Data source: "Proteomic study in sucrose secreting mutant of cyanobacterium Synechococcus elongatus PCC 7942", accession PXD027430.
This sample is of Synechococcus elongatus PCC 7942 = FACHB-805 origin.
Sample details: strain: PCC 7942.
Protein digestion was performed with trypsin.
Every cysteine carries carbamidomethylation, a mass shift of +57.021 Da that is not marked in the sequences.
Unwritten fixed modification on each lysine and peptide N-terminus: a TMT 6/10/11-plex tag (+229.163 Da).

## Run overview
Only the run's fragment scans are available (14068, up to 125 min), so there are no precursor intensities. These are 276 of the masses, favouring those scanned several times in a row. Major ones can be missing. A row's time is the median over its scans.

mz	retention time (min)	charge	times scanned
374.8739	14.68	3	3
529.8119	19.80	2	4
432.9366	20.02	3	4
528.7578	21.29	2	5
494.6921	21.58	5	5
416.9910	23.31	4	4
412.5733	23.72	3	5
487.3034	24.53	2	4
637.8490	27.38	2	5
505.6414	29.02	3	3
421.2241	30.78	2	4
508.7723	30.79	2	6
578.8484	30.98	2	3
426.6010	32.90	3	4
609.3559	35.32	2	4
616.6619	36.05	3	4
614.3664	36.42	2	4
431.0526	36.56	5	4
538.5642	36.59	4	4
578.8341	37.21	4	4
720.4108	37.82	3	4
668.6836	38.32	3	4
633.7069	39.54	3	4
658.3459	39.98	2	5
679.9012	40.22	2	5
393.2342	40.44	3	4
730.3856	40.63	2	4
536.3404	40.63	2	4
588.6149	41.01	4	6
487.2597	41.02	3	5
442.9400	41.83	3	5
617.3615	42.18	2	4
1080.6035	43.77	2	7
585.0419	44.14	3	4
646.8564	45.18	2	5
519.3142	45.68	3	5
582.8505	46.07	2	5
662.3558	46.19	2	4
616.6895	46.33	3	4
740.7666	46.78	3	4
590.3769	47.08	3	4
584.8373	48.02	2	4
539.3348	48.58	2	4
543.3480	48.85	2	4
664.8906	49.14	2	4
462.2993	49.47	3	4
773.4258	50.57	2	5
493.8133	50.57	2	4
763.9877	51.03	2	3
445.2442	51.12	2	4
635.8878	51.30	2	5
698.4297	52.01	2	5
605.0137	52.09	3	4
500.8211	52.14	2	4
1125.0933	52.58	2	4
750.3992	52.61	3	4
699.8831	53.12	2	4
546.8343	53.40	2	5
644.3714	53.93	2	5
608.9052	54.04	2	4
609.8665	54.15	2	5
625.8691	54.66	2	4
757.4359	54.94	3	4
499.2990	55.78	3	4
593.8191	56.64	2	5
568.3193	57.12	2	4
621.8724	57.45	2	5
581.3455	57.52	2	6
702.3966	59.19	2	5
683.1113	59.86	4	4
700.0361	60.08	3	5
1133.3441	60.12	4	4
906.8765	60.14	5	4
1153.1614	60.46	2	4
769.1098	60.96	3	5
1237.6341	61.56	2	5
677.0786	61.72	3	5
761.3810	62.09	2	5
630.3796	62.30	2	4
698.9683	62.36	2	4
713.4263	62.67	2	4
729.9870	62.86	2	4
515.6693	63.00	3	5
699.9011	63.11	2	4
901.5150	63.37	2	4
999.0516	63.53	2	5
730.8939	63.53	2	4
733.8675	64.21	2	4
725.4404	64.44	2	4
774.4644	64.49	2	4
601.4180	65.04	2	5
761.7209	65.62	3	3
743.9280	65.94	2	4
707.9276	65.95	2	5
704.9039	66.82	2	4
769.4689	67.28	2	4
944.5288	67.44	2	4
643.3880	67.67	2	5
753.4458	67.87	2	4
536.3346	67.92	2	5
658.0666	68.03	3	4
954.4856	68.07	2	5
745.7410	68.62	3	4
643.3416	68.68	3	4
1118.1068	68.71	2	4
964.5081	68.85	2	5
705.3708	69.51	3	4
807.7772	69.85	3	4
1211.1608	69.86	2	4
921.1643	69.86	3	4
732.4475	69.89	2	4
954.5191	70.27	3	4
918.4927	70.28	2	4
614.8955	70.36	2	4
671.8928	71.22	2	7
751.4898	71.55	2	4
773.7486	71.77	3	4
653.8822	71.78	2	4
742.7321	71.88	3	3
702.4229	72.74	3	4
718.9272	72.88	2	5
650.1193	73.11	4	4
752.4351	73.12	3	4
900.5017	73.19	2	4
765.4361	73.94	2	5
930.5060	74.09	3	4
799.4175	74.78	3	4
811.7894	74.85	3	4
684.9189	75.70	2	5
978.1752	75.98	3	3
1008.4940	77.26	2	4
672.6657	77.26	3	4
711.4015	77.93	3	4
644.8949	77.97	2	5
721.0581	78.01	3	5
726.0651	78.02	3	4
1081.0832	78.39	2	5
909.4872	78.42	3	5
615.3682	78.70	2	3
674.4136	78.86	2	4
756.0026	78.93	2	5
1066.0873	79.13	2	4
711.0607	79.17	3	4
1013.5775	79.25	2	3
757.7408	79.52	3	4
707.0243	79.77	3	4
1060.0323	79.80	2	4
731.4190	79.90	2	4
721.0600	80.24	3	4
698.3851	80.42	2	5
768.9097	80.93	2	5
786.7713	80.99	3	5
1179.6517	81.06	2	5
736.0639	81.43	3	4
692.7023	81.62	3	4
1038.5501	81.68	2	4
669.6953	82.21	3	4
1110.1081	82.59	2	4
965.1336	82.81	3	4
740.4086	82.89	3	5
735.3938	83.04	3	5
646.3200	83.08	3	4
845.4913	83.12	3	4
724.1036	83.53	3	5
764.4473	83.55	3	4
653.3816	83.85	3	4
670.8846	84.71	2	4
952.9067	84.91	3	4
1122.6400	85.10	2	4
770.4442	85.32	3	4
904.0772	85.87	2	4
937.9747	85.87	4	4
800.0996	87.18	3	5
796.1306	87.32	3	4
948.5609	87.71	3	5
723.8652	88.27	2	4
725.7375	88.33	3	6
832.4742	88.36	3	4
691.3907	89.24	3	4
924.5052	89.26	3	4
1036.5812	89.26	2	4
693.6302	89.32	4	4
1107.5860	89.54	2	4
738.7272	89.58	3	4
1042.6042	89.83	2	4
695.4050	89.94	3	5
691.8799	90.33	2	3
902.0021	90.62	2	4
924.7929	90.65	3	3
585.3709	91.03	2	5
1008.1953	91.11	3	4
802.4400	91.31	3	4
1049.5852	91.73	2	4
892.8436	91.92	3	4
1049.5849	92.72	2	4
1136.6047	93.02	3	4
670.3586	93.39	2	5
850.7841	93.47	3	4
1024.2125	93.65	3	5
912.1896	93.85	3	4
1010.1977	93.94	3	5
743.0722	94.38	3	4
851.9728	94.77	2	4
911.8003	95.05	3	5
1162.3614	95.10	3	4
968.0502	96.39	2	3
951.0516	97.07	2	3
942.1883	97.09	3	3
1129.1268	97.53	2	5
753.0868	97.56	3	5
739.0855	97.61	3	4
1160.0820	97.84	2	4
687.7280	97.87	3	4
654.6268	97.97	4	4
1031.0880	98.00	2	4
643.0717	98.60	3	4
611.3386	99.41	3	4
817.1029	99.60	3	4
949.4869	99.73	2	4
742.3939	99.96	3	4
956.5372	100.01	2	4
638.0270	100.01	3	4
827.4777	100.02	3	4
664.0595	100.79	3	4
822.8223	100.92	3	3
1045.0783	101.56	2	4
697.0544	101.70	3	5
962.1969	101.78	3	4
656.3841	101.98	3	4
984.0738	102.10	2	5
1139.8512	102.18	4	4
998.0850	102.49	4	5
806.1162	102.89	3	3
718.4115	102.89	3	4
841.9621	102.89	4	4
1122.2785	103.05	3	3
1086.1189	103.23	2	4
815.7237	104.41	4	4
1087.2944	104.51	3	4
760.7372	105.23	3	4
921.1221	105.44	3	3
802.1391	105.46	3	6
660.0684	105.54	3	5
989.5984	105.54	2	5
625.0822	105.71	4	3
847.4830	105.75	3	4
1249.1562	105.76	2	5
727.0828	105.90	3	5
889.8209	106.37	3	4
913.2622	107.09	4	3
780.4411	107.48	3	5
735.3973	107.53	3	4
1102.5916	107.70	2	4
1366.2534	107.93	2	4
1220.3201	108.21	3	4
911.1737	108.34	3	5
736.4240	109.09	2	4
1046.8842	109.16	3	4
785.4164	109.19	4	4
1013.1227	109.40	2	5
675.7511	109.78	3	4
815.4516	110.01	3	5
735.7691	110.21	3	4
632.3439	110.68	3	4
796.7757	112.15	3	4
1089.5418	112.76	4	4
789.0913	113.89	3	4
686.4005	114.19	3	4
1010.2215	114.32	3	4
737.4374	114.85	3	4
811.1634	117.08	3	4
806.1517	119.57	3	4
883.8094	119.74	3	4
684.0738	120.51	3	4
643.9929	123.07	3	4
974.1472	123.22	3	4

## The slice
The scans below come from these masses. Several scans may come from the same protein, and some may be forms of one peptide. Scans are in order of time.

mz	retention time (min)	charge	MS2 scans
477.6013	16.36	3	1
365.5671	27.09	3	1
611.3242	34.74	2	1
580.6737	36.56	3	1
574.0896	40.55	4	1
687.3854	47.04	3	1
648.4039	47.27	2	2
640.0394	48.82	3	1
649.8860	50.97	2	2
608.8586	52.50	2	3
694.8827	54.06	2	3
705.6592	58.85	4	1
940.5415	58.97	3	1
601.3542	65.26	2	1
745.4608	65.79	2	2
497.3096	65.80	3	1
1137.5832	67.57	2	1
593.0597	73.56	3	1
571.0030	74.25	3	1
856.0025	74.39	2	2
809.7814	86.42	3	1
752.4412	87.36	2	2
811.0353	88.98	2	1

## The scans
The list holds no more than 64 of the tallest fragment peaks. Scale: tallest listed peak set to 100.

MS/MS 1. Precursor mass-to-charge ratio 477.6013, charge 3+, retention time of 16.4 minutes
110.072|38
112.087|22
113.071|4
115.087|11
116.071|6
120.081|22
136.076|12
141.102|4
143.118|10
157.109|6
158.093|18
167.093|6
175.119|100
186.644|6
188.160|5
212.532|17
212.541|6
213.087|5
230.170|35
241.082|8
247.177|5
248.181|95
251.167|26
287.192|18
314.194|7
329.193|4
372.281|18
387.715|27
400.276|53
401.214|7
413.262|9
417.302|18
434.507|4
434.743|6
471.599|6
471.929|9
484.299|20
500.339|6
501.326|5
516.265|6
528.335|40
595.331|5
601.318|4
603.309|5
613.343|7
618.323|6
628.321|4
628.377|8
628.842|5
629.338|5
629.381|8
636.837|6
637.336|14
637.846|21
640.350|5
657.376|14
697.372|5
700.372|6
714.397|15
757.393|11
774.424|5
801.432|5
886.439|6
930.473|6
Fragment annotation: y1 175.119 | b2 400.276 | b3 528.335 | intact tag 230.170 | y7++ 387.715 | y4++ 251.167 | R-NH3 immonium 112.087 | y4-NH3 484.299 | y1-NH3 158.093 | b1 287.192 | a2 372.281 | b5 714.397 | b4 657.376 | y7-NH3 757.393 | y3-NH3 413.262 | prec-NH3+++ 471.929 | a4 629.381 | y2-NH3 314.194 | y5-NH3 613.343 | y6-NH3 700.372 | prec-H2O+++ 471.599 | b7 930.473 | y8-NH3 886.439 | a3 500.339 | y1-H2O 157.109 | y9++ 516.265 | b6 801.432 | b5-NH3 697.372 | b10++ 628.842 | y7 774.424 | y4 501.326 | b4-NH3 640.350
ID: GIQEGSEAVRR
Assignment confidence: almost certain
Protein: DNA-directed RNA polymerase subunit beta' (rpoC2, Q31N15)

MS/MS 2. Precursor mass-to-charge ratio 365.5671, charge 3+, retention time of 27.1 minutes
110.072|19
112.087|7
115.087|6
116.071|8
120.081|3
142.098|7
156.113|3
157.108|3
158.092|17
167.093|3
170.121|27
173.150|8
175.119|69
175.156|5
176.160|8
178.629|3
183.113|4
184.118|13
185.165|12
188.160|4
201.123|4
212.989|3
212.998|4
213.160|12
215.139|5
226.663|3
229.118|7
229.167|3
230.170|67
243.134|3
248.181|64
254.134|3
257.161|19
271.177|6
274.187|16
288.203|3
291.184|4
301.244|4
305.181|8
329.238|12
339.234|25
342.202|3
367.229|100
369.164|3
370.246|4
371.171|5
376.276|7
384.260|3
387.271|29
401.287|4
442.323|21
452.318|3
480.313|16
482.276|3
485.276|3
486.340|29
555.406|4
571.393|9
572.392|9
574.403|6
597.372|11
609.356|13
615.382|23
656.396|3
Fragment annotation: b1 367.229 | y1 175.119 | intact tag 230.170 | y4 486.340 | y3 387.271 | a1 339.234 | y5 615.382 | H immonium 110.072 | y2-NH3 257.161 | y1-NH3 158.092 | y2 274.187 | b2 480.313 | b1++ 184.118 | b3 609.356 | int VI-CO 185.165 | int VI 213.160 | y5-H2O 597.372 | b3++ 305.181 | int EV 229.118 | R-NH3 immonium 112.087 | int IE-CO 215.139 | int EV-CO 201.123 | y3-NH3 370.246 | int IEV 342.202 | int IE 243.134 | a2 452.318 | y1-H2O 157.108
ID: HIEVIVR
Assignment confidence: almost certain
Protein: DNA-directed RNA polymerase subunit beta' (rpoC2, Q31N15)

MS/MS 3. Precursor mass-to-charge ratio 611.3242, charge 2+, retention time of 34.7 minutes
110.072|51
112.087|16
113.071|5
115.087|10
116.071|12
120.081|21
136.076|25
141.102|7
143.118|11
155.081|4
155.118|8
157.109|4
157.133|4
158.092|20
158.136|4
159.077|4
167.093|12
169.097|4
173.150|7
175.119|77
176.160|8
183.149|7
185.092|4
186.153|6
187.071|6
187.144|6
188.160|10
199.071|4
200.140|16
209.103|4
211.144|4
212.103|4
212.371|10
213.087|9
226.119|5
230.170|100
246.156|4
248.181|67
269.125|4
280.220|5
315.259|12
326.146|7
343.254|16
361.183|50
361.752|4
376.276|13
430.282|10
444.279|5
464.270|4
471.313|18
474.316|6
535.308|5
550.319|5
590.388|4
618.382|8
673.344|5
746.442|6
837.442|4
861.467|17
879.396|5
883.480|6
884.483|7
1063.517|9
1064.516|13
Fragment annotation: intact tag 230.170 | y1 175.119 | y3 361.183 | F immonium 120.081 | y1-NH3 158.092 | b2 471.313 | b5 861.467 | R-NH3 immonium 112.087 | b1 343.254 | a1 315.259 | b3 618.382 | b4 746.442 | y7 879.396 | y1-H2O 157.109 | a3 590.388
ID: LQFQDGER
Assignment confidence: almost certain
Protein: DNA-directed RNA polymerase subunit beta' (rpoC2, Q31N15)

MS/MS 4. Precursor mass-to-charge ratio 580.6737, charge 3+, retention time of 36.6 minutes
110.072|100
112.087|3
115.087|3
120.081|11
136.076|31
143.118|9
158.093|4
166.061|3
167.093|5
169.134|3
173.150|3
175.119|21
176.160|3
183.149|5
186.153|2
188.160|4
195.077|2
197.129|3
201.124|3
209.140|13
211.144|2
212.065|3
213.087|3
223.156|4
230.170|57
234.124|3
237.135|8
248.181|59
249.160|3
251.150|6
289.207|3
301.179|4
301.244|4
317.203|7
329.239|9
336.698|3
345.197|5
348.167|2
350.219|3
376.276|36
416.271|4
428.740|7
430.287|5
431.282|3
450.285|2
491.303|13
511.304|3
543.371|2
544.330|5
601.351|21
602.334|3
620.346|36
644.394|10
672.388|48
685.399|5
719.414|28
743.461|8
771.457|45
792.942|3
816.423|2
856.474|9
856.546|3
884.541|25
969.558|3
Fragment annotation: H immonium 110.072 | intact tag 230.170 | b5 672.388 | b6 771.457 | y1 376.276 | y3 620.346 | y4 719.414 | b7 884.541 | b4 601.351 | y2 491.303 | int HV-CO 209.140 | a5 644.394 | y5 856.474 | b1 329.239 | a6 743.461 | int HV 237.135 | y5++ 428.740 | int LH 251.150 | b3 544.330 | a1 301.244 | int LH-CO 223.156 | b2 416.271 | b8++ 511.304 | y3-H2O 602.334 | int VLH 350.219 | a7 856.546 | y6 969.558
ID: VSQGAVLHVEDK
Assignment confidence: almost certain
Protein: DNA-directed RNA polymerase subunit beta' (rpoC2, Q31N15)

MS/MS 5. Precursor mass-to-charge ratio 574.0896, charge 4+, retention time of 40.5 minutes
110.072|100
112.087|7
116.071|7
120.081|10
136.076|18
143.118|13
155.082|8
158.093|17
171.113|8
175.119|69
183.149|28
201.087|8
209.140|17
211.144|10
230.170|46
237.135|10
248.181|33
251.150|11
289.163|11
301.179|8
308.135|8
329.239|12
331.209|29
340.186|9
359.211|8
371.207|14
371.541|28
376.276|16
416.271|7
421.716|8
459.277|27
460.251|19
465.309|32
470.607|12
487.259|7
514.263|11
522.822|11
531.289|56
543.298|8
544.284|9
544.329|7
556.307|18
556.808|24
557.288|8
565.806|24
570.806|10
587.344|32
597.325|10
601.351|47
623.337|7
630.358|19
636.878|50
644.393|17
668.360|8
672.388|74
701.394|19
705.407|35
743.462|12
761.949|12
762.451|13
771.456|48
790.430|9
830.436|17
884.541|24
Against scan 4, this peptide measures about 553.33 Da heavier. Recurring here: that scan's b1, b2, b3, b4, b5, b6 and b7. Shifted by that mass, divided by the ion's charge: scan 4's y5++ to 705.407 (y10++ here).
Fragment annotation: H immonium 110.072 | b5 672.388 | y1 175.119 | y9++ 636.878 | b6 771.456 | b4 601.351 | intact tag 230.170 | y10++ 705.407 | y6++ 465.309 | y8++ 587.344 | b7 884.541 | y1-NH3 158.093 | a5 644.393 | int HV-CO 209.140 | y11++ iso1 762.451 | int AV-CO 143.118 | b1 329.239 | y11++ 761.949 | y10+++ 470.607 | a6 743.462 | y7++ 522.822 | int LH 251.150 | int HV 237.135 | int AV 171.113 | R-NH3 immonium 112.087 | b2 416.271 | b3 544.329
ID: VSQGAVLHVEDKGLVQR
Assignment confidence: almost certain
Protein: DNA-directed RNA polymerase subunit beta' (rpoC2, Q31N15)

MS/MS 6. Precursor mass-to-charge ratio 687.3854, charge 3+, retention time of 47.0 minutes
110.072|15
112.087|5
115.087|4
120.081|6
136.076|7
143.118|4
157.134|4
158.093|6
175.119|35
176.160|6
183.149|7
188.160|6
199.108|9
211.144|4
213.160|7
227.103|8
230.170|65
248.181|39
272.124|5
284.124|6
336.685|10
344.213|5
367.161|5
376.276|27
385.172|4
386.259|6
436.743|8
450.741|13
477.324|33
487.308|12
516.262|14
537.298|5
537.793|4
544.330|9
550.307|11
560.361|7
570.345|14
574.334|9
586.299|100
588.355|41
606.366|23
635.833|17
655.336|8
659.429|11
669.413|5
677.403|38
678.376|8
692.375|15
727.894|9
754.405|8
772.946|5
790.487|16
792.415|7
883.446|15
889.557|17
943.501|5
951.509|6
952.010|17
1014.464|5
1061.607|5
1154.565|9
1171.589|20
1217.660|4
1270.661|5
Fragment annotation: b9++ 586.299 | intact tag 230.170 | y3-H2O 588.355 | y4 677.403 | y2 477.324 | y1 376.276 | y3 606.366 | b9 1171.589 | y6 889.557 | b10++ 635.833 | y5 790.487 | b11++ 692.375 | b6-NH3 883.446 | b3 516.262 | b6++ 450.741 | b4++ 336.685 | b9-NH3 1154.565 | b12++ 727.894 | b5-NH3 754.405 | b4-NH3 655.336 | b13++ 792.415 | int VL 213.160 | R-NH3 immonium 112.087 | y12++ 772.946 | b1 344.213 | int VGD 272.124 | y8 1061.607 | b10 1270.661
ID: NGDRVEVGDVLAETK
Assignment confidence: almost certain
Protein: DNA-directed RNA polymerase subunit beta' (rpoC2, Q31N15)

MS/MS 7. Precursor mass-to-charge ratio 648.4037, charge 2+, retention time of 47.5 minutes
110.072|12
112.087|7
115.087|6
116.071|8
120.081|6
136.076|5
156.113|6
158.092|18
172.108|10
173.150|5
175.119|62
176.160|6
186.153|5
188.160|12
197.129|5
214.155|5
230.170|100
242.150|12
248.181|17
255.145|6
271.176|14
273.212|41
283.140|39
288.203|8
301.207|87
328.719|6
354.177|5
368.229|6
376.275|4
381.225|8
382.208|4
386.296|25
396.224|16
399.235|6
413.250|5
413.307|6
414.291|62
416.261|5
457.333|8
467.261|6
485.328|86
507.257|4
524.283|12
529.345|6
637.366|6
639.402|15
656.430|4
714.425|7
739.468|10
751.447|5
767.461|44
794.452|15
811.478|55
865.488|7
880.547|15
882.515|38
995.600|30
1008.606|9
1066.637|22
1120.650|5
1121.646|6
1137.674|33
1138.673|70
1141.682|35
Fragment annotation: intact tag 230.170 | b1 301.207 | b3 485.328 | b2 414.291 | y1 175.119 | y7 811.478 | b6 767.461 | a1 273.212 | int PGQ 283.140 | y8 882.515 | y9 995.600 | a2 386.296 | y1-NH3 158.092 | int PGQL 396.224 | y7-NH3 794.452 | b7 880.547 | b5 639.402 | y2-NH3 271.176 | int QL 242.150 | int PGQLQ 524.283 | a6 739.468 | b8 1008.606 | y2 288.203 | a3 457.333 | y6 714.425 | R-NH3 immonium 112.087 | y8-NH3 865.488 | int PGQLQL 637.366 | y4 529.345 | y3-NH3 399.235 | int QL-CO 214.155 | int APGQ 354.177 | y3 416.261
ID: AIAPGQLQLR
Assignment confidence: almost certain
Protein: DNA-directed RNA polymerase subunit beta' (rpoC2, Q31N15)

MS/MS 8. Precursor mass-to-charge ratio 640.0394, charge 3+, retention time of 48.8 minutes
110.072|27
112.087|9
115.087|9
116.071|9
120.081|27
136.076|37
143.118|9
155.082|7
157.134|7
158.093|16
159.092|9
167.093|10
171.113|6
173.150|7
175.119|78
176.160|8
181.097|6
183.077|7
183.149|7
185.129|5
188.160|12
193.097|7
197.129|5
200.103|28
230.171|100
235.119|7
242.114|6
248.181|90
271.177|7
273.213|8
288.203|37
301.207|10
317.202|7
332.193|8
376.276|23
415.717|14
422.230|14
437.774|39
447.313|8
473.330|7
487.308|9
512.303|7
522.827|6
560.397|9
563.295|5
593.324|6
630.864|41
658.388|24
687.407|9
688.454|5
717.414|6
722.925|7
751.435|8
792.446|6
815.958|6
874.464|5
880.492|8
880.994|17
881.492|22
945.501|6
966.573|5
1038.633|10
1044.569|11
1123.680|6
Fragment annotation: intact tag 230.171 | y1 175.119 | b8++ 630.864 | b4++ 437.774 | y2 288.203 | y6 658.388 | y1-NH3 158.093 | y10 1044.569 | b1 301.207 | R-NH3 immonium 112.087 | b5++ 487.308 | b9++ 687.407 | b11++ 751.435 | a1 273.213 | y2-NH3 271.177 | b10++ 722.925 | y9 945.501 | b12++ 815.958 | b6++ 522.827 | y8 874.464
ID: ATKDVATDLAGEIR
Assignment confidence: almost certain
Protein: DNA-directed RNA polymerase subunit beta' (rpoC2, Q31N15)

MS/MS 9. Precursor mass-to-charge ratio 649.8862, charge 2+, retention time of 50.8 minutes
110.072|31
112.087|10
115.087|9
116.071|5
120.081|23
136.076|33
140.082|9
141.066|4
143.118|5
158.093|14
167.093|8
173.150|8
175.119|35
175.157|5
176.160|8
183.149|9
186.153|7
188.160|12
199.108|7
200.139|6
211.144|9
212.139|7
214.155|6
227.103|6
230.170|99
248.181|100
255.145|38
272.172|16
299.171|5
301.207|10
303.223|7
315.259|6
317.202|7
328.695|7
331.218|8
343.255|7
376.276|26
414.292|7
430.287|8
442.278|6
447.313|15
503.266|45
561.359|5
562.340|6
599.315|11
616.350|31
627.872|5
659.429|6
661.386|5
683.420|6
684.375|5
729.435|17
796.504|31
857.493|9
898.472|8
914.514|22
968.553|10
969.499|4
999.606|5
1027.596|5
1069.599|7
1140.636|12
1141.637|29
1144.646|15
Fragment annotation: intact tag 230.170 | b3 503.266 | y2-NH3 255.145 | y1 175.119 | y7 796.504 | b4 616.350 | b7 914.514 | b5 729.435 | y2 272.172 | y1-NH3 158.093 | R-NH3 immonium 112.087 | y9 968.553 | b6 857.493 | b1 331.218 | a1 303.223 | y4 442.278 | y6 683.420 | b8 1027.596 | a8 999.606 | int IQG 299.171
ID: TGDIIQGLPR
Assignment confidence: almost certain
Protein: DNA-directed RNA polymerase subunit beta' (rpoC2, Q31N15)

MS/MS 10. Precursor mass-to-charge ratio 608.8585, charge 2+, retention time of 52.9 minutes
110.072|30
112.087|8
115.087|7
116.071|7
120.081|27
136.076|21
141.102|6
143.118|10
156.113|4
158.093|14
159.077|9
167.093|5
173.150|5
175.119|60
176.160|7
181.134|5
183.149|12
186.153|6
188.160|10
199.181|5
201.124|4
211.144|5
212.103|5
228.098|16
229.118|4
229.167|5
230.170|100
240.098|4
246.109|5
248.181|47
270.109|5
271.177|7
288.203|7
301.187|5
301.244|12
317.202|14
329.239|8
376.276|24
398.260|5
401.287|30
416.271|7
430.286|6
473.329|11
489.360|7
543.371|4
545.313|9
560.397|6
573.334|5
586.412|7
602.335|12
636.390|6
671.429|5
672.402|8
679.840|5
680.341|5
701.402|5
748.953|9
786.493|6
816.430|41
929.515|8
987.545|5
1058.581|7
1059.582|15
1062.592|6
Fragment annotation: intact tag 230.170 | y1 175.119 | b6 816.430 | y3 401.287 | b1 317.202 | y1-NH3 158.093 | b4 602.335 | b3 545.313 | b7 929.515 | R-NH3 immonium 112.087 | y6 672.402 | y2-NH3 271.177 | b2 416.271 | y2 288.203 | b2-H2O 398.260 | b5 701.402
ID: SVEGVDLLR
Assignment confidence: almost certain
Protein: DNA-directed RNA polymerase subunit beta' (rpoC2, Q31N15)

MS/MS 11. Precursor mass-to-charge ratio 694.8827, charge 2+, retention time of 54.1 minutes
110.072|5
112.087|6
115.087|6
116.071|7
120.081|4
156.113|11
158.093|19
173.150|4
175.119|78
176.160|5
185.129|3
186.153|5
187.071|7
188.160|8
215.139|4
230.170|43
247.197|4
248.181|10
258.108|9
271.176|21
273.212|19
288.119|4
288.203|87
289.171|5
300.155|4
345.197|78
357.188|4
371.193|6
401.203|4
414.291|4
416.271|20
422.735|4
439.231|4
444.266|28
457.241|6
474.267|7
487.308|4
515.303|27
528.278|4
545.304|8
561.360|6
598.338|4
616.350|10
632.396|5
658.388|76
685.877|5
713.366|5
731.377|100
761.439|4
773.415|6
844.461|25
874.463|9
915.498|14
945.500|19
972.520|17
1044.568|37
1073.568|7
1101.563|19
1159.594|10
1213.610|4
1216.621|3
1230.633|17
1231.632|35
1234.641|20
Compared with scan 8, the neutral mass is about 529.35 Da lighter. Recurring here: scan 8's y1, y2, y6, y8, y9 and y10.
Fragment annotation: b5 731.377 | y2 288.203 | y1 175.119 | b1 345.197 | y6 658.388 | intact tag 230.170 | y10 1044.568 | b2 444.266 | b3 515.303 | b6 844.461 | y2-NH3 271.176 | a2 416.271 | y9 945.500 | y1-NH3 158.093 | b9 1101.563 | b8 972.520 | b7 915.498 | b4 616.350 | int AGE 258.108 | y8 874.463 | y5 545.304 | int GE 187.071 | y4 474.267 | a9 1073.568 | y7 773.415 | R-NH3 immonium 112.087 | y4-NH3 457.241 | int LAGE 371.193 | prec-H2O++ 685.877 | b5-H2O 713.366 | a3 487.308 | int DLA 300.155 | int ATD 288.119 | b4-H2O 598.338 | y5-NH3 528.278 | int ATDL 401.203 | int LA 185.129
ID: DVATDLAGEIR
Assignment confidence: almost certain
Protein: DNA-directed RNA polymerase subunit beta' (rpoC2, Q31N15)

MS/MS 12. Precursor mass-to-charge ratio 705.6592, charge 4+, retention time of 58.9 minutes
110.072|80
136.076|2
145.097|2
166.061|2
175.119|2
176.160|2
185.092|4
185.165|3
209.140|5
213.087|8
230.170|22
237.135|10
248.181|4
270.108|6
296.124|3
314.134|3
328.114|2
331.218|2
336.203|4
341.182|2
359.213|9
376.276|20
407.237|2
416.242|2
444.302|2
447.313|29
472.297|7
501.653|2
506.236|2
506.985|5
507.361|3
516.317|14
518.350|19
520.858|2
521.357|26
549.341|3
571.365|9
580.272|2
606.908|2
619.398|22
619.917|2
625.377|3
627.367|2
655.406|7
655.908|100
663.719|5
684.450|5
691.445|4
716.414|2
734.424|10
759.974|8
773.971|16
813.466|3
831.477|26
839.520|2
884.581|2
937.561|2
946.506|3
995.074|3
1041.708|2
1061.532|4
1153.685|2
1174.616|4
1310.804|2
Fragment annotation: b8++ 655.908 | H immonium 110.072 | y2 447.313 | y6 831.477 | b5++ 521.357 | intact tag 230.170 | y4 619.398 | y1 376.276 | y3 518.350 | b10++ 773.971 | b10+++ 516.317 | int VH 237.135 | y5 734.424 | b1 359.213 | b3 571.365 | int DP 213.087 | b2 472.297 | int PGD 270.108 | b14+++ 663.719 | int VH-CO 209.140 | b4 684.450 | y8 1061.532 | int DP-CO 185.092 | y9 1174.616 | int VHV 336.203 | y6-H2O 813.466 | y7 946.506 | b11+++ 549.341 | int PDT-H2O 296.124 | int PDT 314.134 | b14++ 995.074 | b13+++ 625.377 | int KPGD 627.367 | int PGDVH 506.236 | b5 1041.708 | a1 331.218 | y5-H2O 716.414 | y6++ 416.242 | int DDP 328.114 | a2 444.302 | y6-H2O++ 407.237 | b8 1310.804 | b13++ 937.561
ID: EIVIKPGDVHVLDDPDTAAK
Assignment confidence: almost certain
Protein: DNA-directed RNA polymerase subunit beta' (rpoC2, Q31N15)

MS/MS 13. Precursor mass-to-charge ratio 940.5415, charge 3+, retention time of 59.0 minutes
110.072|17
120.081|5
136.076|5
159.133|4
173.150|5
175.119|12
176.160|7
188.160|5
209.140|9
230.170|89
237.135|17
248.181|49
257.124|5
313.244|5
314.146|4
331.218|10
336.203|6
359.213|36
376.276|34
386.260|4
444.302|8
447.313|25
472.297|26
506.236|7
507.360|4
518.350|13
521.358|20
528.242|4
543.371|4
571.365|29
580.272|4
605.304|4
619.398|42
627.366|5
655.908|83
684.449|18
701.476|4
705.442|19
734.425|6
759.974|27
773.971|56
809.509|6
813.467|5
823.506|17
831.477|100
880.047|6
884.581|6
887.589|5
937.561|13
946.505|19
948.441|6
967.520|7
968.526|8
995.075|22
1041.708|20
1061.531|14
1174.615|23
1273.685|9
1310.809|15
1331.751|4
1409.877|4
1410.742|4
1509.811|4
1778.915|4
Same neutral mass as scan 12, at another charge and at about the same time. Shared peaks include that scan's y2, y3, y4, y5, y6, y7, y8 and y9.
Fragment annotation: y6 831.477 | intact tag 230.170 | b8++ 655.908 | b10++ 773.971 | y4 619.398 | b1 359.213 | y1 376.276 | b3 571.365 | b2 472.297 | y2 447.313 | y9 1174.615 | b14++ 995.075 | b5 1041.708 | b5++ 521.358 | y7 946.505 | b9++ 705.442 | b4 684.449 | b11++ 823.506 | H immonium 110.072 | int VH 237.135 | b8 1310.809 | y8 1061.531 | y3 518.350 | b13++ 937.561 | a1 331.218 | int VH-CO 209.140 | y10 1273.685 | a2 444.302 | int PGDVH 506.236 | int VHV 336.203 | b12++ 880.047 | y5 734.425 | y6-H2O 813.467 | int KPGD 627.366 | int PGDVHV 605.304 | a3 543.371 | y12 1509.811 | y15 1778.915 | y11 1410.742 | b9 1409.877
ID: EIVIKPGDVHVLDDPDTAAK
Assignment confidence: almost certain
Protein: DNA-directed RNA polymerase subunit beta' (rpoC2, Q31N15)

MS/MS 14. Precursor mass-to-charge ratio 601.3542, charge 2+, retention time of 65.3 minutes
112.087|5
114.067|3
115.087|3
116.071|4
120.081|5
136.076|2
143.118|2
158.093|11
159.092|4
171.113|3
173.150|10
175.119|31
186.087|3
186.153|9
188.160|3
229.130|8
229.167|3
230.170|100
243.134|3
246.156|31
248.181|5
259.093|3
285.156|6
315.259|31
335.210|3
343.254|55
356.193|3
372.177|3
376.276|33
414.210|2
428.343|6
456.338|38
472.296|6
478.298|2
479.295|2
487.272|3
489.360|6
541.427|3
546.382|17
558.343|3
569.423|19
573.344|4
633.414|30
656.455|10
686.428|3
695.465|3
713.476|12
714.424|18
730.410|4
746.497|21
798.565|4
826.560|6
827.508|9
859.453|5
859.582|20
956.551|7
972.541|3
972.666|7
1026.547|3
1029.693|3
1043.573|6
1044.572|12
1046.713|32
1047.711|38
Fragment annotation: intact tag 230.170 | b1 343.254 | y1 175.119 | a1 315.259 | y2 246.156 | b4 714.424 | y1-NH3 158.093 | b5 827.508 | y2-NH3 229.130 | b6 956.551 | b2 472.296 | y7 859.453 | R-NH3 immonium 112.087 | a3 573.344 | y6 730.410 | a4 686.428 | int EEL 372.177
ID: IEELLEAR
Assignment confidence: almost certain
Protein: DNA-directed RNA polymerase subunit beta' (rpoC2, Q31N15)

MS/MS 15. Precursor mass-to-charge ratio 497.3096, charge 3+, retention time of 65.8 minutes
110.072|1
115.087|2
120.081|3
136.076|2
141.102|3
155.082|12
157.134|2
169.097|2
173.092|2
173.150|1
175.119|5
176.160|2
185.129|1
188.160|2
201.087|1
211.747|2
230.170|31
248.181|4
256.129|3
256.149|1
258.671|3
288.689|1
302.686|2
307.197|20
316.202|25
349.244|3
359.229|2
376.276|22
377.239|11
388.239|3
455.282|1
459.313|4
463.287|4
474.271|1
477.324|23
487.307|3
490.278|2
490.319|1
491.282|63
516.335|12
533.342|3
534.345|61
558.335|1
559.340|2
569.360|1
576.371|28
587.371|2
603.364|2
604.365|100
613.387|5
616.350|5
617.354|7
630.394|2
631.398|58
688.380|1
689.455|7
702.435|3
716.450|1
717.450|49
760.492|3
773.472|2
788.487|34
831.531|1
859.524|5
Fragment annotation: b3 604.365 | b2 491.282 | y3 534.345 | y4 631.398 | b4 717.450 | b5 788.487 | intact tag 230.170 | a3 576.371 | y4++ 316.202 | y2 477.324 | y1 376.276 | y4-H2O++ 307.197 | y3-H2O 516.335 | int PG 155.082 | b1 377.239 | a4 689.455 | y4-H2O 613.387 | b6 859.524 | a2 463.287 | y2-H2O 459.313 | y5 702.435 | a1 349.244 | a5 760.492 | int PGT 256.129 | int AP-CO 141.102 | y3-H2O++ 258.671 | F immonium 120.081 | y6 773.472 | int AP 169.097 | int LA-CO 157.134 | a6 831.531 | int LA 185.129
ID: FNLLAAPGTK
Assignment confidence: almost certain
Protein: DNA-directed RNA polymerase subunit beta' (rpoC2, Q31N15)

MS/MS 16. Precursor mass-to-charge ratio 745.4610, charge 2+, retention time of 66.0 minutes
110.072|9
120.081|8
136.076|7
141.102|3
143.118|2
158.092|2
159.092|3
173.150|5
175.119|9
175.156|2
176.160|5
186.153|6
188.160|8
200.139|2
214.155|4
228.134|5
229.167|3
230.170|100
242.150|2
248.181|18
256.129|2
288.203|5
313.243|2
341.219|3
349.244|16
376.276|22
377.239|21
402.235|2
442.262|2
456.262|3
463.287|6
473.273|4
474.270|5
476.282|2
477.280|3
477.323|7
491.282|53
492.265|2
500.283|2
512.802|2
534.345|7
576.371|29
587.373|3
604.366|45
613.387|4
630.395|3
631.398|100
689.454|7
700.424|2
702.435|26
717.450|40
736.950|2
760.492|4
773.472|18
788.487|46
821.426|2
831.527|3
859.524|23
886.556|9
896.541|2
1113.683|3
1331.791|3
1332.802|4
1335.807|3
Same neutral mass as scan 15, at another charge and at about the same time. Recurring here: scan 15's b5, b6, y1, y2, y3, y4, y5 and y6.
Fragment annotation: intact tag 230.170 | y4 631.398 | b2 491.282 | b5 788.487 | b3 604.366 | b4 717.450 | a3 576.371 | y5 702.435 | b6 859.524 | y1 376.276 | b1 377.239 | y6 773.472 | a1 349.244 | y7 886.556 | F immonium 120.081 | y3 534.345 | a4 689.454 | y2 477.323 | a2 463.287 | int NL 228.134 | y4-H2O 613.387 | b2-H2O 473.273 | a5 760.492 | a6 831.527 | y9 1113.683 | int NLL 341.219 | prec-NH3++ 736.950 | int NL-CO 200.139 | b4-NH3 700.424 | int PGT 256.129
ID: FNLLAAPGTK
Assignment confidence: almost certain
Protein: DNA-directed RNA polymerase subunit beta' (rpoC2, Q31N15)

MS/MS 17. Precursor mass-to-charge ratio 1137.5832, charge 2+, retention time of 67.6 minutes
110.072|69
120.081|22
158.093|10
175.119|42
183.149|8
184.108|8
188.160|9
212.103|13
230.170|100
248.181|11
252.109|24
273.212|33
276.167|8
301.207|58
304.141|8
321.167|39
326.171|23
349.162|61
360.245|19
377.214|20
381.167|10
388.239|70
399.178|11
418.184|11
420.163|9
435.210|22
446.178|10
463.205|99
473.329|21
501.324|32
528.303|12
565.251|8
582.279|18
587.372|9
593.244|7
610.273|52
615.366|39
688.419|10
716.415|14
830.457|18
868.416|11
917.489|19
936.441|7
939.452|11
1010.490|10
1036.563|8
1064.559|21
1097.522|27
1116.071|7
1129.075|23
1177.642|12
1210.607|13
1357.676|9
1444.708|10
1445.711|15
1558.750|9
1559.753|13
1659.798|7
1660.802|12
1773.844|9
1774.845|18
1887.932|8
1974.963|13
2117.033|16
Fragment annotation: intact tag 230.170 | b2 388.239 | b1 301.207 | y1 175.119 | b4 615.366 | a1 273.212 | b3 501.324 | y10 1097.522 | prec-NH3++ 1129.075 | F immonium 120.081 | a3 473.329 | b8 1064.559 | y3 377.214 | b7 917.489 | a2 360.245 | b6 830.457 | y16 iso1 1774.845 | y13 iso1 1445.711 | b5 716.415 | y11 1210.607 | y14 iso1 1559.753 | b9 1177.642 | y15 iso1 1660.802 | y8 939.452 | y7 868.416 | a5 688.419 | y13 1444.708 | y9 1010.490 | y1-NH3 158.093 | y12 1357.676 | a4 587.372 | y14 1558.750 | y16 1773.844 | a8 1036.563 | y2 276.167 | y15 1659.798
ID: ASLNTNSFISAASFQETTR
Assignment confidence: almost certain
Protein: DNA-directed RNA polymerase subunit beta' (rpoC2, Q31N15)

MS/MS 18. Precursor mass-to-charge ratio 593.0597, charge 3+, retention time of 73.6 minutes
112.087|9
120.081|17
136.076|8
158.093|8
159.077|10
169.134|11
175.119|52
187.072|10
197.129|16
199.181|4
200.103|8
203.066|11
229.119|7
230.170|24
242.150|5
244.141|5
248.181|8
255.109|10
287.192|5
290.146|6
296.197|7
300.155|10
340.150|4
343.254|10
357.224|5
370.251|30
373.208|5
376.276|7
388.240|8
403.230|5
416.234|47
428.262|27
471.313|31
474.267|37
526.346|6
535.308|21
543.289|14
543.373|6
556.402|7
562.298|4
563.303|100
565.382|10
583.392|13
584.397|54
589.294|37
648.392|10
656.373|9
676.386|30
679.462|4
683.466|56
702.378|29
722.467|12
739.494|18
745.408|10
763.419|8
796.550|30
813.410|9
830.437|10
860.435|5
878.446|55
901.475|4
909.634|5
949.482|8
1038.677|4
Fragment annotation: b4 683.466 | b3 584.397 | y1 175.119 | b2 471.313 | y6++ 370.251 | b5 796.550 | intact tag 230.170 | y6 739.494 | y6-NH3 722.467 | b1 343.254 | int PVVIR 565.382 | R-NH3 immonium 112.087 | y1-NH3 158.093 | a3 556.402 | int PVV 296.197 | y4 543.373 | y4-NH3 526.346 | b6 909.634 | b7 1038.677
ID: LQLVIIEPVVIRR
Assignment confidence: almost certain
Protein: DNA-directed RNA polymerase subunit beta' (rpoC2, Q31N15)

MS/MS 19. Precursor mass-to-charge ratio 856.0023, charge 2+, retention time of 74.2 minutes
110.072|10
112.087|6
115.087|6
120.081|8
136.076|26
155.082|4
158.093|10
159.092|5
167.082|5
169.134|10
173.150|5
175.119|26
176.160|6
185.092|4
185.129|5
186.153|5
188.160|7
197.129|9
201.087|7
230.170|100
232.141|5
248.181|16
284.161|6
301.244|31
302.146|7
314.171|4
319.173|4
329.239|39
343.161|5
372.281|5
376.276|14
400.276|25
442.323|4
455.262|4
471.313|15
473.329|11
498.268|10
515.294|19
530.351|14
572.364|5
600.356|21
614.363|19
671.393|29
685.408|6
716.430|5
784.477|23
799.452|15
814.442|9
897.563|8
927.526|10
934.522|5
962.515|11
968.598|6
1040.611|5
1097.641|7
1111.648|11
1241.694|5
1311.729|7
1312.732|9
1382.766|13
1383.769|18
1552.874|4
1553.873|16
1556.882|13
Fragment annotation: intact tag 230.170 | b1 329.239 | a1 301.244 | b5 671.393 | y1 175.119 | b2 400.276 | b6 784.477 | b4 600.356 | y6 614.363 | y5 515.294 | y14 iso1 1383.769 | b3 471.313 | y14 1382.766 | y11 1111.648 | y1-NH3 158.093 | int VP-CO 169.134 | y9 927.526 | y5-NH3 498.268 | y13 iso1 1312.732 | y8 814.442 | int VP 197.129 | b7 897.563 | b9 1097.641 | y13 1311.729 | int AE 201.087 | y3-NH3 302.146 | b8 968.598 | int PVS 284.161 | R-NH3 immonium 112.087 | y10 1040.611 | int AAEA 343.161 | a4 572.364 | int AI 185.129 | a2 372.281 | y2 232.141 | int EAI 314.171 | y9-H2O++ 455.262 | y3 319.173
ID: VAAEAILAEVPVSGR
Assignment confidence: almost certain
Protein: DNA-directed RNA polymerase subunit beta' (rpoC2, Q31N15)

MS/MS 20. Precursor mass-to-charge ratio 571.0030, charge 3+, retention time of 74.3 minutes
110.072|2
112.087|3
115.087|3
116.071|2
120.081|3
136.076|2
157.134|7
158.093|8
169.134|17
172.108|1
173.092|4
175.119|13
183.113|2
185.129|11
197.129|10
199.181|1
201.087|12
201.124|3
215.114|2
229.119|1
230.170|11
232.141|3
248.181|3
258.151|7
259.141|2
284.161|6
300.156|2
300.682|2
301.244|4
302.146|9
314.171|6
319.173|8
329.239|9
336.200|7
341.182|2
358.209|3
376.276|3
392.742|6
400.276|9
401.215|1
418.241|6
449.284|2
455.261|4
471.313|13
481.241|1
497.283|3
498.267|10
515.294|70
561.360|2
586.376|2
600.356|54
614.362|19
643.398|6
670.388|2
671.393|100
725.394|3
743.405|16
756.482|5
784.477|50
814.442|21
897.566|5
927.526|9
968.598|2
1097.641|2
Same neutral mass as scan 19, at another charge and at about the same time. Recurring here: that scan's b9, y1, y2, y3, y5, y6, y8 and y9.
Fragment annotation: b5 671.393 | y5 515.294 | b4 600.356 | b6 784.477 | y8 814.442 | y6 614.362 | int VP-CO 169.134 | y7 743.405 | b3 471.313 | y1 175.119 | int AE 201.087 | int AI 185.129 | intact tag 230.170 | int VP 197.129 | y5-NH3 498.267 | b2 400.276 | y9 927.526 | b1 329.239 | y3-NH3 302.146 | y3 319.173 | y1-NH3 158.093 | y5++ 258.151 | int AI-CO 157.134 | a5 643.398 | int PVS 284.161 | int EAI 314.171 | y4 418.241 | a6 756.482 | b7 897.566 | y9-H2O++ 455.261 | a1 301.244 | int AE-CO 173.092 | y7-H2O 725.394 | R-NH3 immonium 112.087 | y2 232.141 | y5-H2O 497.283 | int EV-CO 201.124 | b8 968.598 | y2-NH3 215.114 | int AEV 300.156 | int PVSG 341.182 | b9 1097.641 | y4-NH3 401.215 | int EV 229.119
ID: VAAEAILAEVPVSGR
Assignment confidence: almost certain
Protein: DNA-directed RNA polymerase subunit beta' (rpoC2, Q31N15)

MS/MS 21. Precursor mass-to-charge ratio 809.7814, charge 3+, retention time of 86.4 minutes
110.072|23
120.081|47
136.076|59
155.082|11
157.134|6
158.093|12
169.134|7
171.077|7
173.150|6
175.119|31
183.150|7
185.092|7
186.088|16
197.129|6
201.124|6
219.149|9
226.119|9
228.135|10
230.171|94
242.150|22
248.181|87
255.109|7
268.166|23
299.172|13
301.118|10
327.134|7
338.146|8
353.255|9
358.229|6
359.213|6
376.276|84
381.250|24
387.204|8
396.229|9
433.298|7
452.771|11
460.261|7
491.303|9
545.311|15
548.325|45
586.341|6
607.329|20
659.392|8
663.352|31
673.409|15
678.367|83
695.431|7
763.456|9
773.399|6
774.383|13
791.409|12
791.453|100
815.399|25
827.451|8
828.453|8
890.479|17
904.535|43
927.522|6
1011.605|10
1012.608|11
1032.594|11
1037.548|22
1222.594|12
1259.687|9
Fragment annotation: b5 791.453 | intact tag 230.171 | y1 376.276 | b4 678.367 | F immonium 120.081 | y3 548.325 | b6 904.535 | y4 663.352 | y7 1037.548 | int LQ 242.150 | b3 607.329 | y6 890.479 | int QG 186.088 | y5-NH3 774.383 | int LQG 299.172 | y5 791.409 | int QG-CO 158.093 | b7 1032.594 | int VQ 228.135 | a5 763.456 | b10-H2O 1259.687 | y2 491.303 | y5-H2O++ 387.204 | b2 460.261 | y5-H2O 773.399 | b1 359.213
ID: ETFAILQGSTIFVQDGDK
Assignment confidence: almost certain
Protein: DNA-directed RNA polymerase subunit beta' (rpoC2, Q31N15)

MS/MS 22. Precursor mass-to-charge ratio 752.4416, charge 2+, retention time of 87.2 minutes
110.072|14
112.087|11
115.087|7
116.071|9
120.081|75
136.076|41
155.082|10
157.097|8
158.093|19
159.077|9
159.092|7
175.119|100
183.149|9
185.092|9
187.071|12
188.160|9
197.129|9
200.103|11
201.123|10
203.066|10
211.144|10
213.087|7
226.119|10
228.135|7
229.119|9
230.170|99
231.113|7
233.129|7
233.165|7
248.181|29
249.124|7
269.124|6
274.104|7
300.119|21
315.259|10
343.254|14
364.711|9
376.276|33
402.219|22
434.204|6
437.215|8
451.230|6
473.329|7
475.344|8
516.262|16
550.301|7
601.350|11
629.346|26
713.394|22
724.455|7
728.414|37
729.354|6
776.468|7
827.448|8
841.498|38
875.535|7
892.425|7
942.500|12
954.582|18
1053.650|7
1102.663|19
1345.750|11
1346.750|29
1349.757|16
Fragment annotation: y1 175.119 | intact tag 230.170 | F immonium 120.081 | b6 841.498 | b5 728.414 | b4 629.346 | b2 402.219 | y9 1102.663 | y1-NH3 158.093 | b7 954.582 | b3 516.262 | R-NH3 immonium 112.087 | a4 601.350 | y6 776.468 | y4 550.301 | y7 875.535 | b8 1053.650 | y3-NH3 434.204 | y3 451.230
ID: GDNLVLLVFER
Assignment confidence: almost certain
Protein: DNA-directed RNA polymerase subunit beta' (rpoC2, Q31N15)

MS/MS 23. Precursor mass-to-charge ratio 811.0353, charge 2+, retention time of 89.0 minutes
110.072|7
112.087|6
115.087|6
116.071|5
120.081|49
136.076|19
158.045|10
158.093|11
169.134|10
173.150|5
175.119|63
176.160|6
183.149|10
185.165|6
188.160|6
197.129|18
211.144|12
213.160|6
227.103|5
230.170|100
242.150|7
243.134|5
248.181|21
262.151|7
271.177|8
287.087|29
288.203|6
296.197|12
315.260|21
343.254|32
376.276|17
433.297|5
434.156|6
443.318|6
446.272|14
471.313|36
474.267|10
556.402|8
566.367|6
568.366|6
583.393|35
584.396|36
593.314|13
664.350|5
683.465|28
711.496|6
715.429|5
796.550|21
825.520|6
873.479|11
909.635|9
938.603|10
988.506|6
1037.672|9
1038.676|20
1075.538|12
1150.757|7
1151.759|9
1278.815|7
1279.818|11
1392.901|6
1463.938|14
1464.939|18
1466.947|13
Against scan 18, the neutral mass is about 156.10 Da lighter. The peaks in common include that scan's b1, b2, b3, b4, b5, b6, b7 and y1. Moved by the same mass: scan 18's y6 to 583.393 (y5 here).
Fragment annotation: intact tag 230.170 | y1 175.119 | b3 584.396 | b2 471.313 | y5 583.393 | b1 343.254 | b4 683.465 | a1 315.260 | b5 796.550 | b7 1038.676 | int PV 197.129 | int PVV 296.197 | y11 iso1 1279.818 | y1-NH3 158.093 | int PV-CO 169.134 | y8 938.603 | b6 909.635 | y10 iso1 1151.759 | y9 1037.672 | y2-NH3 271.177 | a3 556.402 | y11 1278.815 | int QL 242.150 | y10 1150.757 | int LV 213.160 | int LV-CO 185.165 | y5-NH3 566.367 | y7 825.520 | R-NH3 immonium 112.087 | a2 443.318 | y2 288.203 | int IE 243.134 | int EP 227.103
ID: LQLVIIEPVVIR
Assignment confidence: almost certain
Protein: DNA-directed RNA polymerase subunit beta' (rpoC2, Q31N15)

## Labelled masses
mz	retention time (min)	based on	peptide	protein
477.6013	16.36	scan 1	GIQEGSEAVRR	rpoC2
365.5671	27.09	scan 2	HIEVIVR	rpoC2
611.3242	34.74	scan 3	LQFQDGER	rpoC2
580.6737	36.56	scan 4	VSQGAVLHVEDK	rpoC2
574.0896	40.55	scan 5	VSQGAVLHVEDKGLVQR	rpoC2
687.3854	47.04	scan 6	NGDRVEVGDVLAETK	rpoC2
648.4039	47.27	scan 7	AIAPGQLQLR	rpoC2
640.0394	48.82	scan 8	ATKDVATDLAGEIR	rpoC2
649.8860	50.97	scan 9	TGDIIQGLPR	rpoC2
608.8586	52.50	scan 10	SVEGVDLLR	rpoC2
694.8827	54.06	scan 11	DVATDLAGEIR	rpoC2
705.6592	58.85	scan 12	EIVIKPGDVHVLDDPDTAAK	rpoC2
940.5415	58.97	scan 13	EIVIKPGDVHVLDDPDTAAK	rpoC2
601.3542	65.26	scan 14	IEELLEAR	rpoC2
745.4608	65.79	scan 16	FNLLAAPGTK	rpoC2
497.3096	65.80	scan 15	FNLLAAPGTK	rpoC2
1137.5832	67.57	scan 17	ASLNTNSFISAASFQETTR	rpoC2
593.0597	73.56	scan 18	LQLVIIEPVVIRR	rpoC2
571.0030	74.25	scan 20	VAAEAILAEVPVSGR	rpoC2
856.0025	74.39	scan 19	VAAEAILAEVPVSGR	rpoC2
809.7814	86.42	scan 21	ETFAILQGSTIFVQDGDK	rpoC2
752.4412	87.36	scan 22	GDNLVLLVFER	rpoC2
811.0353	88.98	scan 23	LQLVIIEPVVIR	rpoC2

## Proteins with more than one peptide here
- Scans 1, 2, 3, 4, 5, 6, 7, 8, 9, 10, 11, 12, 13, 14, 15, 16, 17, 18, 19, 20, 21, 22 and 23: 20 peptides of DNA-directed RNA polymerase subunit beta' (rpoC2, Q31N15). These scans cover residues 401-433, 441-454, 500-514, 572-581, 685-704, 778-785, 788-796, 828-840, 884-894, 942-951, 958-985, 988-1005, 1125-1131 and 1185-1203 of its 1318 residues.